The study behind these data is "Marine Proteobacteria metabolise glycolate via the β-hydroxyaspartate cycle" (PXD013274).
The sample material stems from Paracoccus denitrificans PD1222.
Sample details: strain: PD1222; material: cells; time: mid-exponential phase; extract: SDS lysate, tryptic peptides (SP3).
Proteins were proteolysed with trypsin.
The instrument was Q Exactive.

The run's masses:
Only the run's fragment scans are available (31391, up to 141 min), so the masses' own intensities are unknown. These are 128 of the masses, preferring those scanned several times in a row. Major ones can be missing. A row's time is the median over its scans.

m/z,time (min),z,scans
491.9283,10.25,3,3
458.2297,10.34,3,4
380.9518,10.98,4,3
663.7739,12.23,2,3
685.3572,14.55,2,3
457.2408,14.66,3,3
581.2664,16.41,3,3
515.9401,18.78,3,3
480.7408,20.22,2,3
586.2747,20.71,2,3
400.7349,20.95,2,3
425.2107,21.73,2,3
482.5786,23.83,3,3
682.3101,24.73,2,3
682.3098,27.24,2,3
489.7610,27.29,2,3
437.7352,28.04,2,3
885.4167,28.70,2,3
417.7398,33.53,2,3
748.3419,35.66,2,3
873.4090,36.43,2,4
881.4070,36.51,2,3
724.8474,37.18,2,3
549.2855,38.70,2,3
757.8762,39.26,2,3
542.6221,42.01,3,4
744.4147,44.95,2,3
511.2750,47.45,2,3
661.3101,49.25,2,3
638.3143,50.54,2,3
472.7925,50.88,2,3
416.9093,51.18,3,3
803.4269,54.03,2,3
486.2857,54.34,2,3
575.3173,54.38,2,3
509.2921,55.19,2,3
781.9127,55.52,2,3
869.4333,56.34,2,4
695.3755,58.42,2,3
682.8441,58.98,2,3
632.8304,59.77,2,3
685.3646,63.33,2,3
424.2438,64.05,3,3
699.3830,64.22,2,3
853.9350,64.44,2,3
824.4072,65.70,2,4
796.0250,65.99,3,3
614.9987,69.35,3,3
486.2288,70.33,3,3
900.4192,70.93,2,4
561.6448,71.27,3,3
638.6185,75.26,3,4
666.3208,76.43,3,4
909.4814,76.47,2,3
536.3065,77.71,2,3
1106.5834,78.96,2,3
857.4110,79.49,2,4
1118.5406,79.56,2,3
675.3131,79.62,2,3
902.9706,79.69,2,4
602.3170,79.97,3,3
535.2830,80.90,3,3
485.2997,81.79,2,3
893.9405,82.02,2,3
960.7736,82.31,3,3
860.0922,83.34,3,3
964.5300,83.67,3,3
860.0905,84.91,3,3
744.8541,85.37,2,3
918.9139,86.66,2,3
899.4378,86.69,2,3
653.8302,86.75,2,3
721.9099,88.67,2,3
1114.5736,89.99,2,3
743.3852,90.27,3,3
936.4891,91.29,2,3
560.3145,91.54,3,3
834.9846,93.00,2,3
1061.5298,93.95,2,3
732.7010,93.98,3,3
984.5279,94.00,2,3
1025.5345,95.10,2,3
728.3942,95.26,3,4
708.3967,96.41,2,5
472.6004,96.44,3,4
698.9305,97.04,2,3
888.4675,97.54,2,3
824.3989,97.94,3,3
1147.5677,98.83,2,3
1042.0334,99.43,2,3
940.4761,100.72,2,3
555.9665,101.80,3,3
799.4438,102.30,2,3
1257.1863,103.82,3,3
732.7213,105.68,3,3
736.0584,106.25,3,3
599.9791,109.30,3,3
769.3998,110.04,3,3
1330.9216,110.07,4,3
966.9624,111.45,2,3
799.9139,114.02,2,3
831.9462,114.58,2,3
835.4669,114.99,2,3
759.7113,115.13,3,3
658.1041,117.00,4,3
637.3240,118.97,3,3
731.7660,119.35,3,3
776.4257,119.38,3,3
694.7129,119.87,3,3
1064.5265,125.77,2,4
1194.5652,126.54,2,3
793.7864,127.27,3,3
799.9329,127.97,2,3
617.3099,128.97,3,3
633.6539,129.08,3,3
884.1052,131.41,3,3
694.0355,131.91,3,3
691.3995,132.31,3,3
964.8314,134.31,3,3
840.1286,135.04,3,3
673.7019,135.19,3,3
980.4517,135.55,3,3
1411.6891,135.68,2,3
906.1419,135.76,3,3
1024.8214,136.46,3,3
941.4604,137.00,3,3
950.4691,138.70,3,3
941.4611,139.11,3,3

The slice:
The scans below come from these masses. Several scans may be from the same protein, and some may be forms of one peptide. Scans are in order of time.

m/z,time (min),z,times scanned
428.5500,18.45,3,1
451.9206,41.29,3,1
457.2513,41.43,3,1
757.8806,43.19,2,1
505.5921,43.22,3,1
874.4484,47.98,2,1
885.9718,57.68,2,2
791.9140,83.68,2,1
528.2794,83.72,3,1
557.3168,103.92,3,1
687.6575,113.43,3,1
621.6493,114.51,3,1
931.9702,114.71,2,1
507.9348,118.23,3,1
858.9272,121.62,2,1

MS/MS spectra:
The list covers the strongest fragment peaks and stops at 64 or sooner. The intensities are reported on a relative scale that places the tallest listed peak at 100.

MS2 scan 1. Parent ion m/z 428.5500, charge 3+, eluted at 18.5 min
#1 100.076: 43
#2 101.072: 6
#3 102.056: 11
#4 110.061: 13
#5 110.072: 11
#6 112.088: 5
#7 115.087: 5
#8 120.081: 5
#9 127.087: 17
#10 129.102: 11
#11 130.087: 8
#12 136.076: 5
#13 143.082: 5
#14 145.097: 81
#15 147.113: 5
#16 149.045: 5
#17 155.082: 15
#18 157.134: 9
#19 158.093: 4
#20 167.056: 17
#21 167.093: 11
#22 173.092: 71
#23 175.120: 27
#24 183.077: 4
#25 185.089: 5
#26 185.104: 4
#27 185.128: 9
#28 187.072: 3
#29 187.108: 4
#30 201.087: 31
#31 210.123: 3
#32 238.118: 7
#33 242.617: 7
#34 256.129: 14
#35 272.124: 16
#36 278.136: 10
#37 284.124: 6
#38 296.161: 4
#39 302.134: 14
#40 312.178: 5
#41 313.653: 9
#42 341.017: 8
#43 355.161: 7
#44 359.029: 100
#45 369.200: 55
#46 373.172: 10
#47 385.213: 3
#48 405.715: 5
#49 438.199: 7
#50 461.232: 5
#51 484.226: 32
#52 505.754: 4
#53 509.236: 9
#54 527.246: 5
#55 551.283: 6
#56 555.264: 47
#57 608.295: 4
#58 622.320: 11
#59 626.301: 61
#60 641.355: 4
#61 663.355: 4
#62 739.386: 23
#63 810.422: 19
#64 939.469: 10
Ions assigned: 102.06: E immonium | 110.07: H immonium | 112.09: R-NH3 immonium | 115.09: internal AA-CO | 143.08: internal AA | 145.10: a2+ | 155.08: b2-H2O+ | 157.13: internal AL-CO | 158.09: y1-NH3+ | 173.09: b2+ | 175.12: y1+ | 183.08: internal AE-H2O | 185.10: y3++ | 185.13: internal AL | 187.07: internal AD | 201.09: internal AE | 242.62: y4++ | 256.13: b3-H2O+ | 272.12: internal AEA | 278.14: y5++ | 284.12: internal TAE-H2O | 302.13: internal TAE | 312.18: y2+ | 313.65: y6++ | 369.20: y3+ | 373.17: internal TAEA | 405.72: y8++ | 461.23: y9-H2O++ | 484.23: y4+ | 505.75: y10++ | 527.25: b6-H2O+ | 555.26: y5+ | 608.30: y6-H2O+ | 626.30: y6+ | 739.39: y7+ | 810.42: y8+ | 939.47: y9+
ID: ATTAEALAADGHR [almost certain, 99%]
Source protein: Ubiquinone biosynthesis O-methyltransferase (ubiG, A1B582)

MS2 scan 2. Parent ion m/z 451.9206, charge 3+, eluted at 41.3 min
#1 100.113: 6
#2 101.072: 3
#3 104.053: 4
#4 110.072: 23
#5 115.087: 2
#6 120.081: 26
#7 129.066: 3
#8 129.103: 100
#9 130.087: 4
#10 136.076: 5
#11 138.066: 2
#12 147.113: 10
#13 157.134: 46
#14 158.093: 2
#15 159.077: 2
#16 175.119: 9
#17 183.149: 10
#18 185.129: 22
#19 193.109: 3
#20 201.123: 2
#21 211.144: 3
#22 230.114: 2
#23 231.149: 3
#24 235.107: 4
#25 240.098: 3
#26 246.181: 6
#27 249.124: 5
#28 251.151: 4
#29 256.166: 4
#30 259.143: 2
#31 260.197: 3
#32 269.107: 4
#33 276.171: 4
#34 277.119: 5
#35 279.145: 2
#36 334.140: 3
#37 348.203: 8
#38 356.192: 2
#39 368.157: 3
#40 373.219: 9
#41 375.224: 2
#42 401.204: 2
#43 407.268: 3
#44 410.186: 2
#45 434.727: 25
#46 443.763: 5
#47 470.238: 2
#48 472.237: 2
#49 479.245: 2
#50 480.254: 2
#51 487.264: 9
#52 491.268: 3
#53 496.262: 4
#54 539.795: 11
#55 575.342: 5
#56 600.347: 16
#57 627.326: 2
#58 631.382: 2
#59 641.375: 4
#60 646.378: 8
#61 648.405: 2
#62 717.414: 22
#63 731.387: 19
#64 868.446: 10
Ions assigned: 104.05: M immonium | 110.07: H immonium | 120.08: F immonium | 158.09: y1-NH3+ | 175.12: y1+ | 259.14: b2-NH3+ | 276.17: b2+ | 348.20: internal PLH | 373.22: b3+ | 434.73: y7++ | 470.24: y4-NH3+ | 479.25: internal PLHM | 487.26: y4+ | 491.27: b8++ | 539.80: b9++ | 600.35: y5+ | 731.39: y6+ | 868.45: y7+
ID: FKPLHMLNPTR [almost certain, 99%]
Source protein: Ubiquinone biosynthesis O-methyltransferase (ubiG, A1B582)

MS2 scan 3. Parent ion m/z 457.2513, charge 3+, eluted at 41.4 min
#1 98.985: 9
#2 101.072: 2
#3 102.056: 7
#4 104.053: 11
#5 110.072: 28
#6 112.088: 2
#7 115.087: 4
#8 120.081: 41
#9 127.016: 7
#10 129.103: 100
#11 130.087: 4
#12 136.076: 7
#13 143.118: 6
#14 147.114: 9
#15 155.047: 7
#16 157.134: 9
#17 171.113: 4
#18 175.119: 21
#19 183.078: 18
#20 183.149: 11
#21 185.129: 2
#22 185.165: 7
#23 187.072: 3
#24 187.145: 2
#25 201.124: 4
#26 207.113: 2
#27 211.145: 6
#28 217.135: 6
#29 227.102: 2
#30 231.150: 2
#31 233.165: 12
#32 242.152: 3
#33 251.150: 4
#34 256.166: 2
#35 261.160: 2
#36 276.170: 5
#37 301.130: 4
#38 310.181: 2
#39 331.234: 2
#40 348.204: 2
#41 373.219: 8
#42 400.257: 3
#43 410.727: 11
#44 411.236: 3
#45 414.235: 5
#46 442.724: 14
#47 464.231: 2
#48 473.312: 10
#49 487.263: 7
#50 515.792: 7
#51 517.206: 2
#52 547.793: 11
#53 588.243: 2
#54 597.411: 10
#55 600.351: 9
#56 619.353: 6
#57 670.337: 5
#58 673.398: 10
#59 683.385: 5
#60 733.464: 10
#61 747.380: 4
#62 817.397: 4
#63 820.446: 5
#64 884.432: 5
Against scan 2, the neutral mass is about 15.99 Da heavier. The peaks in common include that scan's b2+, b3+, y1+, y4+ and y5+. Shifted by that mass, divided by the ion's charge: that scan's b9++ to 547.79, y6+ to 747.38, y7+ to 884.43, y7++ to 442.72.
Ions assigned: 104.05: M immonium | 110.07: H immonium | 112.09: R-NH3 immonium | 120.08: F immonium | 175.12: y1+ | 276.17: b2+ | 348.20: internal PLH | 373.22: b3+ | 410.73: y7-CH4SO++ | 442.72: y7++ | 487.26: y4+ | 547.79: b9++ | 600.35: y5+ | 683.39: y6-CH4SO+ | 747.38: y6+ | 820.45: y7-CH4SO+ | 884.43: y7+
ID: FKPLHM(+15.99)LNPTR [almost certain, 99%]
Source protein: Ubiquinone biosynthesis O-methyltransferase (ubiG, A1B582)

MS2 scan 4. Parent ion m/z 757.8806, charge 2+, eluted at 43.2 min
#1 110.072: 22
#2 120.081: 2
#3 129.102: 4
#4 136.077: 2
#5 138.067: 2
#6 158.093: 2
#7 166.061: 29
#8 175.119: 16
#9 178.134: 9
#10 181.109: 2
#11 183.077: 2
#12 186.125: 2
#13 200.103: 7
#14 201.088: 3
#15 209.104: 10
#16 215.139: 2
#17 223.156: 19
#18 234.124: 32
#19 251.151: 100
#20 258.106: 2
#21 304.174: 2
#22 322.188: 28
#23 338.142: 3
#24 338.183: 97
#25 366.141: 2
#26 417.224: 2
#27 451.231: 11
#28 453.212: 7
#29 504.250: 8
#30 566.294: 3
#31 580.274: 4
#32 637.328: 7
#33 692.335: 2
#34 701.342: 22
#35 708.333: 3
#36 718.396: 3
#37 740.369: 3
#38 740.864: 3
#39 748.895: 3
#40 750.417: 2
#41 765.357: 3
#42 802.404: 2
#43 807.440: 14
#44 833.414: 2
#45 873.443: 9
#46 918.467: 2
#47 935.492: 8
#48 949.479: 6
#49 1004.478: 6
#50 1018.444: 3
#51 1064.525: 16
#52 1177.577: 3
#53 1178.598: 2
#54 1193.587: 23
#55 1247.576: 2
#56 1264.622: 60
Ions assigned: 110.07: H immonium | 136.08: Y immonium | 158.09: y1-NH3+ | 175.12: y1+ | 181.11: internal HA-CO | 183.08: internal AE-H2O | 201.09: internal AE | 209.10: internal HA | 223.16: a2+ | 251.15: b2+ | 304.17: b3-H2O+ | 322.19: b3+ | 338.18: y2+ | 451.23: b4+ | 453.21: y3+ | 566.29: y4+ | 580.27: b5+ | 637.33: y5+ | 692.34: y12-H2O++ | 701.34: y12++ | 708.33: b6+ | 750.42: y6+ | 765.36: b7+ | 807.44: y7+ | 918.47: y8-NH3+ | 935.49: y8+ | 949.48: b9+ | 1177.58: b11+ | 1193.59: y10+ | 1264.62: y11+
ID: LHAEEQGLAIDYR [almost certain, 99%]
Source protein: Ubiquinone biosynthesis O-methyltransferase (ubiG, A1B582)

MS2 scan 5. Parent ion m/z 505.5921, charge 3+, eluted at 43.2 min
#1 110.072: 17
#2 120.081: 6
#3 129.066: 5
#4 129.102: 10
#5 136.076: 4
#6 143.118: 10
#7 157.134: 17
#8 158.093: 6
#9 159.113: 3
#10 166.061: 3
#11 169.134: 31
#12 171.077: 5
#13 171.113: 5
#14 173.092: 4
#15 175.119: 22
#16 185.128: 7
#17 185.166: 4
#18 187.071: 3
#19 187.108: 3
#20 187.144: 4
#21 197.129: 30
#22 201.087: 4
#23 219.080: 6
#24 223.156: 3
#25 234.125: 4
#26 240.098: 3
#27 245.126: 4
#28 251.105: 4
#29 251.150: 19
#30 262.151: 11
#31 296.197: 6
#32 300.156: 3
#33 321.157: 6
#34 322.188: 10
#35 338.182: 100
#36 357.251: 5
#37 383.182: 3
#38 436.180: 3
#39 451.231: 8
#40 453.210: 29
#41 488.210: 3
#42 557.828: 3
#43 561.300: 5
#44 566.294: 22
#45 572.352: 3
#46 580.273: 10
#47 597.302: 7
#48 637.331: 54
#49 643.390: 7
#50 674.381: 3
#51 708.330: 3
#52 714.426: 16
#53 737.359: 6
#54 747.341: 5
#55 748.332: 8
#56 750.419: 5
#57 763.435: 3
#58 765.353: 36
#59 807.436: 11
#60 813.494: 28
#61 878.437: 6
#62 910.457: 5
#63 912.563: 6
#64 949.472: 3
Same neutral mass as scan 4, in a different charge state and at about the same time. The peaks in common include that scan's b9+, y1+, y2+, y3+, y4+, y5+, y6+ and y7+.
Ions assigned: 110.07: H immonium | 136.08: Y immonium | 143.12: internal GL-CO | 157.13: internal LA-CO | 158.09: y1-NH3+ | 171.11: internal GL | 173.09: internal AE-CO | 175.12: y1+ | 185.13: internal LA | 201.09: internal AE | 223.16: a2+ | 251.15: b2+ | 300.16: internal AID | 321.16: y2-NH3+ | 322.19: b3+ | 338.18: y2+ | 383.18: b7++ | 436.18: y3-NH3+ | 451.23: b4+ | 453.21: y3+ | 566.29: y4+ | 580.27: b5+ | 637.33: y5+ | 708.33: b6+ | 737.36: a7+ | 747.34: b7-H2O+ | 748.33: b7-NH3+ | 750.42: y6+ | 765.35: b7+ | 807.44: y7+ | 878.44: b8+ | 949.47: b9+
ID: LHAEEQGLAIDYR [almost certain, 99%]
Source protein: Ubiquinone biosynthesis O-methyltransferase (ubiG, A1B582)

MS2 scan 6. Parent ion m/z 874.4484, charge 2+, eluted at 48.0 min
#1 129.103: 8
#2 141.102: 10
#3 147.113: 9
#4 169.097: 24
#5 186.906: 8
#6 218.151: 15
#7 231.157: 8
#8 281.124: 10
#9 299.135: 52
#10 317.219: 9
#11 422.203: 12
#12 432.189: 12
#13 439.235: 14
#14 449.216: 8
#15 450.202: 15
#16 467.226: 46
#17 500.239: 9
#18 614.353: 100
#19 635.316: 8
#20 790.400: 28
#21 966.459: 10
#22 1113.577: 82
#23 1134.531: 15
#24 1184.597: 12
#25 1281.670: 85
Ions assigned: 129.10: y1-H2O+ | 141.10: a2+ | 147.11: y1+ | 169.10: b2+ | 218.15: y2+ | 281.12: internal PSN-H2O | 299.14: internal PSN | 317.22: y3+ | 449.22: b5-H2O+ | 450.20: b5-NH3+ | 467.23: b5+ | 500.24: internal PSSID | 614.35: y6+ | 635.32: b7+ | 790.40: y16++ | 1113.58: y11+ | 1134.53: b12+ | 1281.67: y13+
ID: PAPSNPAPSSIDPAEVAK [highly likely, 90%]
Source protein: Ubiquinone biosynthesis O-methyltransferase (ubiG, A1B582)

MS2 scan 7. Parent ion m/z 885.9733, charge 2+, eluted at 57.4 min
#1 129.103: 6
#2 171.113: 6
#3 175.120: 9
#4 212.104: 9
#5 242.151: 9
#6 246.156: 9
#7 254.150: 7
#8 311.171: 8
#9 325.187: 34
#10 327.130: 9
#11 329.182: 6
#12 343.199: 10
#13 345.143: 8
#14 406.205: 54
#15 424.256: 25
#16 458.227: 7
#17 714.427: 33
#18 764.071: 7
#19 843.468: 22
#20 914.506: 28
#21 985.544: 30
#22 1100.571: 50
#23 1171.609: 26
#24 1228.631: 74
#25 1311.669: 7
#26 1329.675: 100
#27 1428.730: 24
Ions assigned: 171.11: b2+ | 175.12: y1+ | 242.15: b3+ | 246.16: y2+ | 325.19: b4-H2O+ | 329.18: internal GATV | 343.20: b4+ | 345.14: internal TGAD | 424.26: b5-H2O+ | 714.43: y7+ | 843.47: y8+ | 914.51: y9+ | 985.54: y10+ | 1100.57: y11+ | 1171.61: y12+ | 1228.63: y13+ | 1311.67: y14-H2O+ | 1329.68: y14+
ID: LGATVTGADAAEGNIAIAR [almost certain, 99%]
Source protein: Ubiquinone biosynthesis O-methyltransferase (ubiG, A1B582)

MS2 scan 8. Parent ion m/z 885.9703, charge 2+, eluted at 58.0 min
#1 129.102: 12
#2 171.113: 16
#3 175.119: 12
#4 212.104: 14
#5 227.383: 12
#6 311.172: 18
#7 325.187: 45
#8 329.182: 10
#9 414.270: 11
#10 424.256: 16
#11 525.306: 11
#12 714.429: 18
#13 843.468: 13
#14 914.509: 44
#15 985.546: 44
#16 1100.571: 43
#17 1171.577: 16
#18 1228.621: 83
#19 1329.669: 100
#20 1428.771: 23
The same precursor as scan 7. Recurring here: scan 7's y1+, y7+, y8+, y9+, y10+, y11+, y13+ and y14+.
Ions assigned: 171.11: b2+ | 175.12: y1+ | 325.19: b4-H2O+ | 329.18: internal GATV | 424.26: b5-H2O+ | 525.31: b6-H2O+ | 714.43: y7+ | 843.47: y8+ | 914.51: y9+ | 985.55: y10+ | 1100.57: y11+ | 1228.62: y13+ | 1329.67: y14+
ID: LGATVTGADAAEGNIAIAR [almost certain, 99%]
Source protein: Ubiquinone biosynthesis O-methyltransferase (ubiG, A1B582)

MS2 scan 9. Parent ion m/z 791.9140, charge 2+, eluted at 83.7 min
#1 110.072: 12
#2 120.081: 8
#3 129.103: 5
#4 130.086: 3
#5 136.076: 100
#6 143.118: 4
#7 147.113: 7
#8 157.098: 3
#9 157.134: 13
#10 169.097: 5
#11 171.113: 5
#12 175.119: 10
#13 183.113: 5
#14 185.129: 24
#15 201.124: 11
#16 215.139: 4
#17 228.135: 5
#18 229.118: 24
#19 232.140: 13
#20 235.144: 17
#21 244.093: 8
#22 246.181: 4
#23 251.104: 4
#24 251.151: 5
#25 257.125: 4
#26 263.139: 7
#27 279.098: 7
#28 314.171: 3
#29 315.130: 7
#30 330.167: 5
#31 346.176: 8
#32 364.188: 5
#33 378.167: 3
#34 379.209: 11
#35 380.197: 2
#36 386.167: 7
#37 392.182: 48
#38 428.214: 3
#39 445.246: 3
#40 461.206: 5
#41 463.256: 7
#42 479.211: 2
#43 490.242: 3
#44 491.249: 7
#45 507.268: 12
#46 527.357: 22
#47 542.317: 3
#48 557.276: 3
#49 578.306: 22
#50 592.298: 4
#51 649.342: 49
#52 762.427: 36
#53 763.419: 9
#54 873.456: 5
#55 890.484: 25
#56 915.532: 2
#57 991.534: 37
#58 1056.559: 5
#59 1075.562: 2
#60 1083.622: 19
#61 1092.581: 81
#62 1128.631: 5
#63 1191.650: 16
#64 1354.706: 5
Ions assigned: 120.08: F immonium | 136.08: Y immonium | 157.13: internal IA-CO | 175.12: y1+ | 185.13: internal IA | 201.12: a2+ | 229.12: b2+ | 232.14: y2+ | 235.14: internal YV-CO | 251.10: internal DY-CO | 263.14: internal YV | 279.10: internal DY | 364.19: a3+ | 378.17: internal DYV | 379.21: y3+ | 392.18: b3+ | 463.26: a4+ | 479.21: internal DYVT | 490.24: y4-NH3+ | 491.25: b4+ | 507.27: y4+ | 578.31: y5+ | 592.30: b5+ | 649.34: y6+ | 762.43: y7+ | 873.46: y8-NH3+ | 890.48: y8+ | 991.53: y9+ | 1075.56: y10-NH3+ | 1092.58: y10+ | 1191.65: y11+ | 1354.71: y12+
ID: LDYVTTQIAAQFGR [almost certain, 99%]
Source protein: Ubiquinone biosynthesis O-methyltransferase (ubiG, A1B582)

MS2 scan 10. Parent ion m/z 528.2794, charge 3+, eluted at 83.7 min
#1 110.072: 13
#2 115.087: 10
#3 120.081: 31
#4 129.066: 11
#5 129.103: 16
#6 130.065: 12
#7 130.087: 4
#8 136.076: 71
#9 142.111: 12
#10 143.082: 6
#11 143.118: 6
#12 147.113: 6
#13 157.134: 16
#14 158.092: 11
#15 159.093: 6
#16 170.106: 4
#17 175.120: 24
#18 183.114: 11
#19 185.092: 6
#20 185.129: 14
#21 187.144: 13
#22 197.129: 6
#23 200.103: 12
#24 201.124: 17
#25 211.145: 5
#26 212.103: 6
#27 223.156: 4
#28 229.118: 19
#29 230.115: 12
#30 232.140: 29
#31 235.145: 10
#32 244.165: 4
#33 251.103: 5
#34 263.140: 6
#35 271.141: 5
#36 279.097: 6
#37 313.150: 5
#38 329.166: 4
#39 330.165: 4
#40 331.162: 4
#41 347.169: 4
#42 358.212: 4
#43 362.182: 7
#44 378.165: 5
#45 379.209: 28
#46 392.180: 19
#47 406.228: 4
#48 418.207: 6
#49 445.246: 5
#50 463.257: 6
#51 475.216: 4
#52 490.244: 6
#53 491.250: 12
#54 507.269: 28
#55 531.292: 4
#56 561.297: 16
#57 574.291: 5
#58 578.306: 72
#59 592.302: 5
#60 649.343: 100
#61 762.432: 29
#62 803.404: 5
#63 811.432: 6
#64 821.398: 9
Same neutral mass as scan 9, at another charge and at about the same time. The peaks in common include scan 9's b5+, y1+, y2+, y3+, y4+, y5+, y6+ and y7+.
Ions assigned: 115.09: internal AA-CO | 120.08: F immonium | 136.08: Y immonium | 143.08: internal AA | 157.13: internal IA-CO | 158.09: y1-NH3+ | 175.12: y1+ | 185.13: internal IA | 200.10: internal AQ | 201.12: a2+ | 212.10: internal TQ-H2O | 229.12: b2+ | 230.12: internal TQ | 232.14: y2+ | 235.15: internal YV-CO | 251.10: internal DY-CO | 263.14: internal YV | 271.14: internal AAQ | 279.10: internal DY | 313.15: internal TTQ-H2O | 331.16: internal TTQ | 347.17: internal AQF | 362.18: y3-NH3+ | 378.17: internal DYV | 379.21: y3+ | 392.18: b3+ | 418.21: internal AAQF | 463.26: a4+ | 490.24: y4-NH3+ | 491.25: b4+ | 507.27: y4+ | 574.29: b5-H2O+ | 578.31: y5+ | 592.30: b5+ | 649.34: y6+ | 762.43: y7+ | 803.40: b7-H2O+ | 821.40: b7+
ID: LDYVTTQIAAQFGR [almost certain, 99%]
Source protein: Ubiquinone biosynthesis O-methyltransferase (ubiG, A1B582)

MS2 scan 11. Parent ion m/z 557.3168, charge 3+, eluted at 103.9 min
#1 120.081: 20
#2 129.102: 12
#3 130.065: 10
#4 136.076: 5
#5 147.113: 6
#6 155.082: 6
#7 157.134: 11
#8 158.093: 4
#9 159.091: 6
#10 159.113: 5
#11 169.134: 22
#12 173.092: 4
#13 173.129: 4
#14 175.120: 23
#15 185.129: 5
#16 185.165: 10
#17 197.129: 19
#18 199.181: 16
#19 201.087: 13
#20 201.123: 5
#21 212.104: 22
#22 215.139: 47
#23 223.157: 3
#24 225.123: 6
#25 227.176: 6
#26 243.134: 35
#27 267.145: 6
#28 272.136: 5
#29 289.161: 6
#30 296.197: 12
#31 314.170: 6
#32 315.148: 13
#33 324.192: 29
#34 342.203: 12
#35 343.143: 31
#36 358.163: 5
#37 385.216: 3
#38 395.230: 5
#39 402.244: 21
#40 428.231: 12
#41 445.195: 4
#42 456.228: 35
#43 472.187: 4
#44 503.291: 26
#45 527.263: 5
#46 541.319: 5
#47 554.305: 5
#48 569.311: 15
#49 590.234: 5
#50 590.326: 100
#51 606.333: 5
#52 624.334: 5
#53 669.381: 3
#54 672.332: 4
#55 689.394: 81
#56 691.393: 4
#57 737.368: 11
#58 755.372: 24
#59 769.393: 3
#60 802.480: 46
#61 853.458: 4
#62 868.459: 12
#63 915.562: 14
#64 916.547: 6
Ions assigned: 155.08: internal PG | 158.09: y1-NH3+ | 175.12: y1+ | 199.18: internal LI-CO | 212.10: internal PGG | 215.14: a2+ | 225.12: b2-H2O+ | 227.18: internal LI | 243.13: b2+ | 272.14: y2-NH3+ | 289.16: y2+ | 324.19: b3-H2O+ | 342.20: b3+ | 343.14: internal PGGM | 385.22: y3-NH3+ | 395.23: b4-H2O+ | 402.24: y3+ | 456.23: internal PGGML | 503.29: y4+ | 569.31: internal PGGMLI | 590.33: y5+ | 606.33: b7-H2O+ | 624.33: b7+ | 689.39: y6+ | 737.37: b8-H2O+ | 755.37: b8+ | 802.48: y7+ | 868.46: b9+ | 915.56: y8+
ID: ELVAPGGMLIVSTLNR [almost certain, 99%]
Source protein: Ubiquinone biosynthesis O-methyltransferase (ubiG, A1B582)

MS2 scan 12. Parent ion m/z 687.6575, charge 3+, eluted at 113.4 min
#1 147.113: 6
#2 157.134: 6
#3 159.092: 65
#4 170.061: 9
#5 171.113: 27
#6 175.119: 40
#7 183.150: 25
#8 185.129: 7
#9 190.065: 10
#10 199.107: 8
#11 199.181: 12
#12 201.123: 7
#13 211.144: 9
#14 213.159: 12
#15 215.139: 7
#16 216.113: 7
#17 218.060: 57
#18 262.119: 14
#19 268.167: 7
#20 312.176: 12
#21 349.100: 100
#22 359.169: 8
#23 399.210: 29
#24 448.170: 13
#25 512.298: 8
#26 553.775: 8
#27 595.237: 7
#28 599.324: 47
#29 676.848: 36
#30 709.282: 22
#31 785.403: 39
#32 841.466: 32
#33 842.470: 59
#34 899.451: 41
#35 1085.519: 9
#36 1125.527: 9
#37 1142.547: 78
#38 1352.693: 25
Ions assigned: 159.09: W immonium | 171.11: internal LG | 175.12: y1+ | 183.15: internal PL-CO | 190.07: a2+ | 201.12: internal SL | 211.14: internal PL | 218.06: b2+ | 262.12: internal FN | 268.17: internal PLG | 312.18: y2+ | 349.10: b3+ | 359.17: internal FNP | 399.21: y3+ | 448.17: b4+ | 512.30: y4+ | 595.24: b5+ | 599.32: y5+ | 676.85: y11++ | 709.28: b6+ | 785.40: y6+ | 899.45: y7+ | 1085.52: y8+ | 1125.53: y9-NH3+ | 1142.55: y9+ | 1352.69: y11+
ID: C(+57.02)GMVFNPLGWNWSLSHR [almost certain, 99%]
Source protein: Ubiquinone biosynthesis O-methyltransferase (ubiG, A1B582)

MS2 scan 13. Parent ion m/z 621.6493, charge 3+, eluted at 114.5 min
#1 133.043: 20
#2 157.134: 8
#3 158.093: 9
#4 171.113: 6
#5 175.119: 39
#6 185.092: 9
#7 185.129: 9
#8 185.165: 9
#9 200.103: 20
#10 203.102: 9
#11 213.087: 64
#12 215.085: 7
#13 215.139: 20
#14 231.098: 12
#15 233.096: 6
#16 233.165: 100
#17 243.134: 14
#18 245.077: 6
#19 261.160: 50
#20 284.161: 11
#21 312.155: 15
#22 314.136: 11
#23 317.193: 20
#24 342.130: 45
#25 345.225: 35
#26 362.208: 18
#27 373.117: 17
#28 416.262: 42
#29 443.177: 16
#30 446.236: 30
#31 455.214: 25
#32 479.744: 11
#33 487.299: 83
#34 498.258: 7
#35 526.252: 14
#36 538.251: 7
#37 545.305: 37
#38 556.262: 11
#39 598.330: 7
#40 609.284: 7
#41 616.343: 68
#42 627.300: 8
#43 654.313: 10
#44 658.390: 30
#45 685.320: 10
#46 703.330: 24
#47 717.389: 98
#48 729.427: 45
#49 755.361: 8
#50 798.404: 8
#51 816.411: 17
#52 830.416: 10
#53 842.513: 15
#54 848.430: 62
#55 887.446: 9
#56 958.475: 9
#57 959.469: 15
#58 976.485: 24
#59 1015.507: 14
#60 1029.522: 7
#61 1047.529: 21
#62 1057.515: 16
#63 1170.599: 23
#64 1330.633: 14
Ions assigned: 157.13: internal LA-CO | 158.09: y1-NH3+ | 171.11: internal GL | 175.12: y1+ | 185.09: internal PD-CO | 185.13: internal LA | 200.10: internal AQ | 203.10: internal TE-CO | 213.09: internal PD | 215.09: internal MT-H2O | 215.14: internal IT | 231.10: internal TE | 233.10: internal MT | 233.17: a2+ | 243.13: internal EL | 245.08: internal DE | 261.16: b2+ | 314.14: internal TPD | 342.13: internal PDE | 345.23: y3+ | 362.21: b3+ | 416.26: y4+ | 443.18: internal TPDE | 455.21: internal PDEL | 479.74: y9-H2O++ | 487.30: y5+ | 526.25: internal PDELA | 598.33: y6-H2O+ | 616.34: y6+ | 654.31: internal PDELAQ | 685.32: b6-H2O+ | 703.33: b6+ | 717.39: y7+ | 798.40: b7-H2O+ | 816.41: b7+ | 830.42: y8-H2O+ | 848.43: y8+ | 887.45: b8+ | 958.48: y9-H2O+ | 959.47: y9-NH3+ | 976.49: y9+ | 1015.51: b9+ | 1029.52: y10-H2O+ | 1047.53: y10+
ID: FITPDELAQMTEAAGLR [almost certain, 99%]
Source protein: Ubiquinone biosynthesis O-methyltransferase (ubiG, A1B582)

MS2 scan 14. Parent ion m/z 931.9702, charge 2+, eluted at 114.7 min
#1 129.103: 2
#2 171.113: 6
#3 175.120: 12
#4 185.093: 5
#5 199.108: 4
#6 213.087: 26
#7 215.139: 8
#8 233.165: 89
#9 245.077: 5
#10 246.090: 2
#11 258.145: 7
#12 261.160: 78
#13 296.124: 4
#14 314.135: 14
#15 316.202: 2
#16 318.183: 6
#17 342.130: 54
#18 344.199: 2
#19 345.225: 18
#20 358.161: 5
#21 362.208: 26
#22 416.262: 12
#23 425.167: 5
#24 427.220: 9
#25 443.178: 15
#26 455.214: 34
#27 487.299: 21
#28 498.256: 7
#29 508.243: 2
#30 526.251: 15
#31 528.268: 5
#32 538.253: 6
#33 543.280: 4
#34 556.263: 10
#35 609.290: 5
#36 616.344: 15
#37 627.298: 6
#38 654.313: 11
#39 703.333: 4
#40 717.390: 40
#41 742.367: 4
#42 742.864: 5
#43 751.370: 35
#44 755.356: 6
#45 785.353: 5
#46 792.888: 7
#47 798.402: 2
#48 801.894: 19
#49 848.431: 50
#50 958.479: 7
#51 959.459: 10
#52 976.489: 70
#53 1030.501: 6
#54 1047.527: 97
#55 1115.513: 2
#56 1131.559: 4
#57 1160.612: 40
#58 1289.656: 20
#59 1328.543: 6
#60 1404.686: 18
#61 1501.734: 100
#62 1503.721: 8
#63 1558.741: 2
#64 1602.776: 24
The same neutral mass as scan 13, at another charge and at about the same time. The peaks in common include that scan's y3+, y4+, y5+, y6+, y7+, y8+, y9+ and y10+.
Ions assigned: 171.11: internal GL | 175.12: y1+ | 185.09: internal PD-CO | 199.11: internal TP | 213.09: internal PD | 215.14: internal IT | 233.17: a2+ | 245.08: internal DE | 261.16: b2+ | 296.12: internal TPD-H2O | 314.14: internal TPD | 342.13: internal PDE | 344.20: b3-H2O+ | 345.23: y3+ | 358.16: internal DEL | 362.21: b3+ | 416.26: y4+ | 427.22: internal ITPD | 443.18: internal TPDE | 455.21: internal PDEL | 487.30: y5+ | 526.25: internal PDELA | 616.34: y6+ | 654.31: internal PDELAQ | 703.33: b6+ | 717.39: y7+ | 742.37: y14-H2O++ | 742.86: y14-NH3++ | 751.37: y14++ | 792.89: y15-H2O++ | 798.40: b7-H2O+ | 801.89: y15++ | 848.43: y8+ | 958.48: y9-H2O+ | 959.46: y9-NH3+ | 976.49: y9+ | 1030.50: y10-NH3+ | 1047.53: y10+ | 1160.61: y11+ | 1289.66: y12+ | 1404.69: y13+ | 1501.73: y14+ | 1602.78: y15+
ID: FITPDELAQMTEAAGLR [almost certain, 99%]
Source protein: Ubiquinone biosynthesis O-methyltransferase (ubiG, A1B582)

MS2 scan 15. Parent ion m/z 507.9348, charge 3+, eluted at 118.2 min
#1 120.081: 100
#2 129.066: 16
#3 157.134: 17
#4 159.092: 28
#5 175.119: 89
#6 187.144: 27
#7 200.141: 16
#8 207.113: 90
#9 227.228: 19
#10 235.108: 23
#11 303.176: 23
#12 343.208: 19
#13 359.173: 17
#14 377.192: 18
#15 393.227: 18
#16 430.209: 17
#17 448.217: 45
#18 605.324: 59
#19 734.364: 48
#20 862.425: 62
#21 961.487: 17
Ions assigned: 120.08: F immonium | 129.07: internal GA | 159.09: W immonium | 175.12: y1+ | 207.11: a2+ | 235.11: b2+ | 359.17: b4-H2O+ | 430.21: b5-H2O+ | 448.22: b5+ | 605.32: y4+ | 734.36: y5+ | 862.43: y7+ | 961.49: y8+
ID: SFAAAIVGAEWIMR [almost certain, 99%]
Source protein: Ubiquinone biosynthesis O-methyltransferase (ubiG, A1B582)

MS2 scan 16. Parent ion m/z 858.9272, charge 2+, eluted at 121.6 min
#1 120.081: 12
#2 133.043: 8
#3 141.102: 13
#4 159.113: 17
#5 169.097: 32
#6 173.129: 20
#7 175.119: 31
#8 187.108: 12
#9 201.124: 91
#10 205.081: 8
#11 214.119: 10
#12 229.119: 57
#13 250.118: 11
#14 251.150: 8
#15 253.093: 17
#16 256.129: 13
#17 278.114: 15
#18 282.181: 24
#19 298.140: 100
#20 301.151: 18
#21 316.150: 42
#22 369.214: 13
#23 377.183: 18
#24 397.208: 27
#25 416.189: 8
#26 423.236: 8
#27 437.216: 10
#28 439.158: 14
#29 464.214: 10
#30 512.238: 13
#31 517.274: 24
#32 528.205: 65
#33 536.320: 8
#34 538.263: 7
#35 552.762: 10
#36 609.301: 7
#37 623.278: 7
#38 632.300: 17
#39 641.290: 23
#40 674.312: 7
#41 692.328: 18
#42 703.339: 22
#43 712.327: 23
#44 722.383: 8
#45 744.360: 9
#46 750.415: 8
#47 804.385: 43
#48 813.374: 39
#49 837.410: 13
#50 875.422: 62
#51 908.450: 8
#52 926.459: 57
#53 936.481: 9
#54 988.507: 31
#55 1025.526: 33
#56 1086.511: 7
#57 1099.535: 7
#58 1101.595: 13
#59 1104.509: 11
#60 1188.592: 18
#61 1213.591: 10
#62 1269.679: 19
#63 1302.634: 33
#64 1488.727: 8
Ions assigned: 159.11: internal SV-CO | 169.10: internal SV-H2O | 187.11: internal SV | 201.12: a2+ | 205.08: y2+ | 214.12: internal VN | 229.12: b2+ | 250.12: internal NY-CO | 251.15: internal LH | 253.09: internal HD | 278.11: internal NY | 298.14: b3-H2O+ | 301.15: internal SVN | 316.15: b3+ | 377.18: internal VNY | 397.21: b4-H2O+ | 423.24: internal TALH | 437.22: internal ALHD | 439.16: internal HDAD | 464.21: internal SVNY | 512.24: b5-NH3+ | 528.21: y5+ | 623.28: y6-H2O+ | 641.29: y6+ | 674.31: b6-H2O+ | 692.33: b6+ | 712.33: y7+ | 813.37: y8+ | 908.45: y9-H2O+ | 926.46: y9+ | 988.51: b9-NH3+ | 1025.53: y10+ | 1188.59: y11+ | 1302.63: y12+ | 1488.73: y14+
ID: DLSVNYVLTALHDADA [almost certain, 99%]
Source protein: Ubiquinone biosynthesis O-methyltransferase (ubiG, A1B582)
Probable second peptide in the scan: SLPGFNNTLC(+57.02)LSPALIATADNIDR (3+, m/z 858.44): 175.12: y1+ | 517.27: y4+ | 632.30: y5+ | 703.34: y6+ | 804.39: y7+ | 875.42: y8+ | 1101.60: y10+ | 1104.51: b10+ | 1269.68: y12+

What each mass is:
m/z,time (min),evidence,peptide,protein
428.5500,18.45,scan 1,ATTAEALAADGHR,ubiG
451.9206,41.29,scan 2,FKPLHMLNPTR,ubiG
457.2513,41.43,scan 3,FKPLHM(+15.99)LNPTR,ubiG
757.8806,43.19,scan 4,LHAEEQGLAIDYR,ubiG
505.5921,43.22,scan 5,LHAEEQGLAIDYR,ubiG
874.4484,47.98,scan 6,PAPSNPAPSSIDPAEVAK,ubiG
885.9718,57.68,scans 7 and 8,LGATVTGADAAEGNIAIAR,ubiG
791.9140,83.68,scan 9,LDYVTTQIAAQFGR,ubiG
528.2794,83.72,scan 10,LDYVTTQIAAQFGR,ubiG
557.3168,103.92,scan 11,ELVAPGGMLIVSTLNR,ubiG
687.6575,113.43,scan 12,C(+57.02)GMVFNPLGWNWSLSHR,ubiG
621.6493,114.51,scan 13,FITPDELAQMTEAAGLR,ubiG
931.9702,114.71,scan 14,FITPDELAQMTEAAGLR,ubiG
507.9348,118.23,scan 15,SFAAAIVGAEWIMR,ubiG
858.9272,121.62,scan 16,DLSVNYVLTALHDADA,ubiG

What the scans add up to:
- Scans 1, 2, 3, 4, 5, 6, 7, 8, 9, 10, 11, 12, 13, 14, 15 and 16: 11 peptides of Ubiquinone biosynthesis O-methyltransferase (ubiG, A1B582). These scans cover residues 10-27, 42-66, 96-140, 165-180, 184-197, 209-225 and 230-262 of its 262 residues.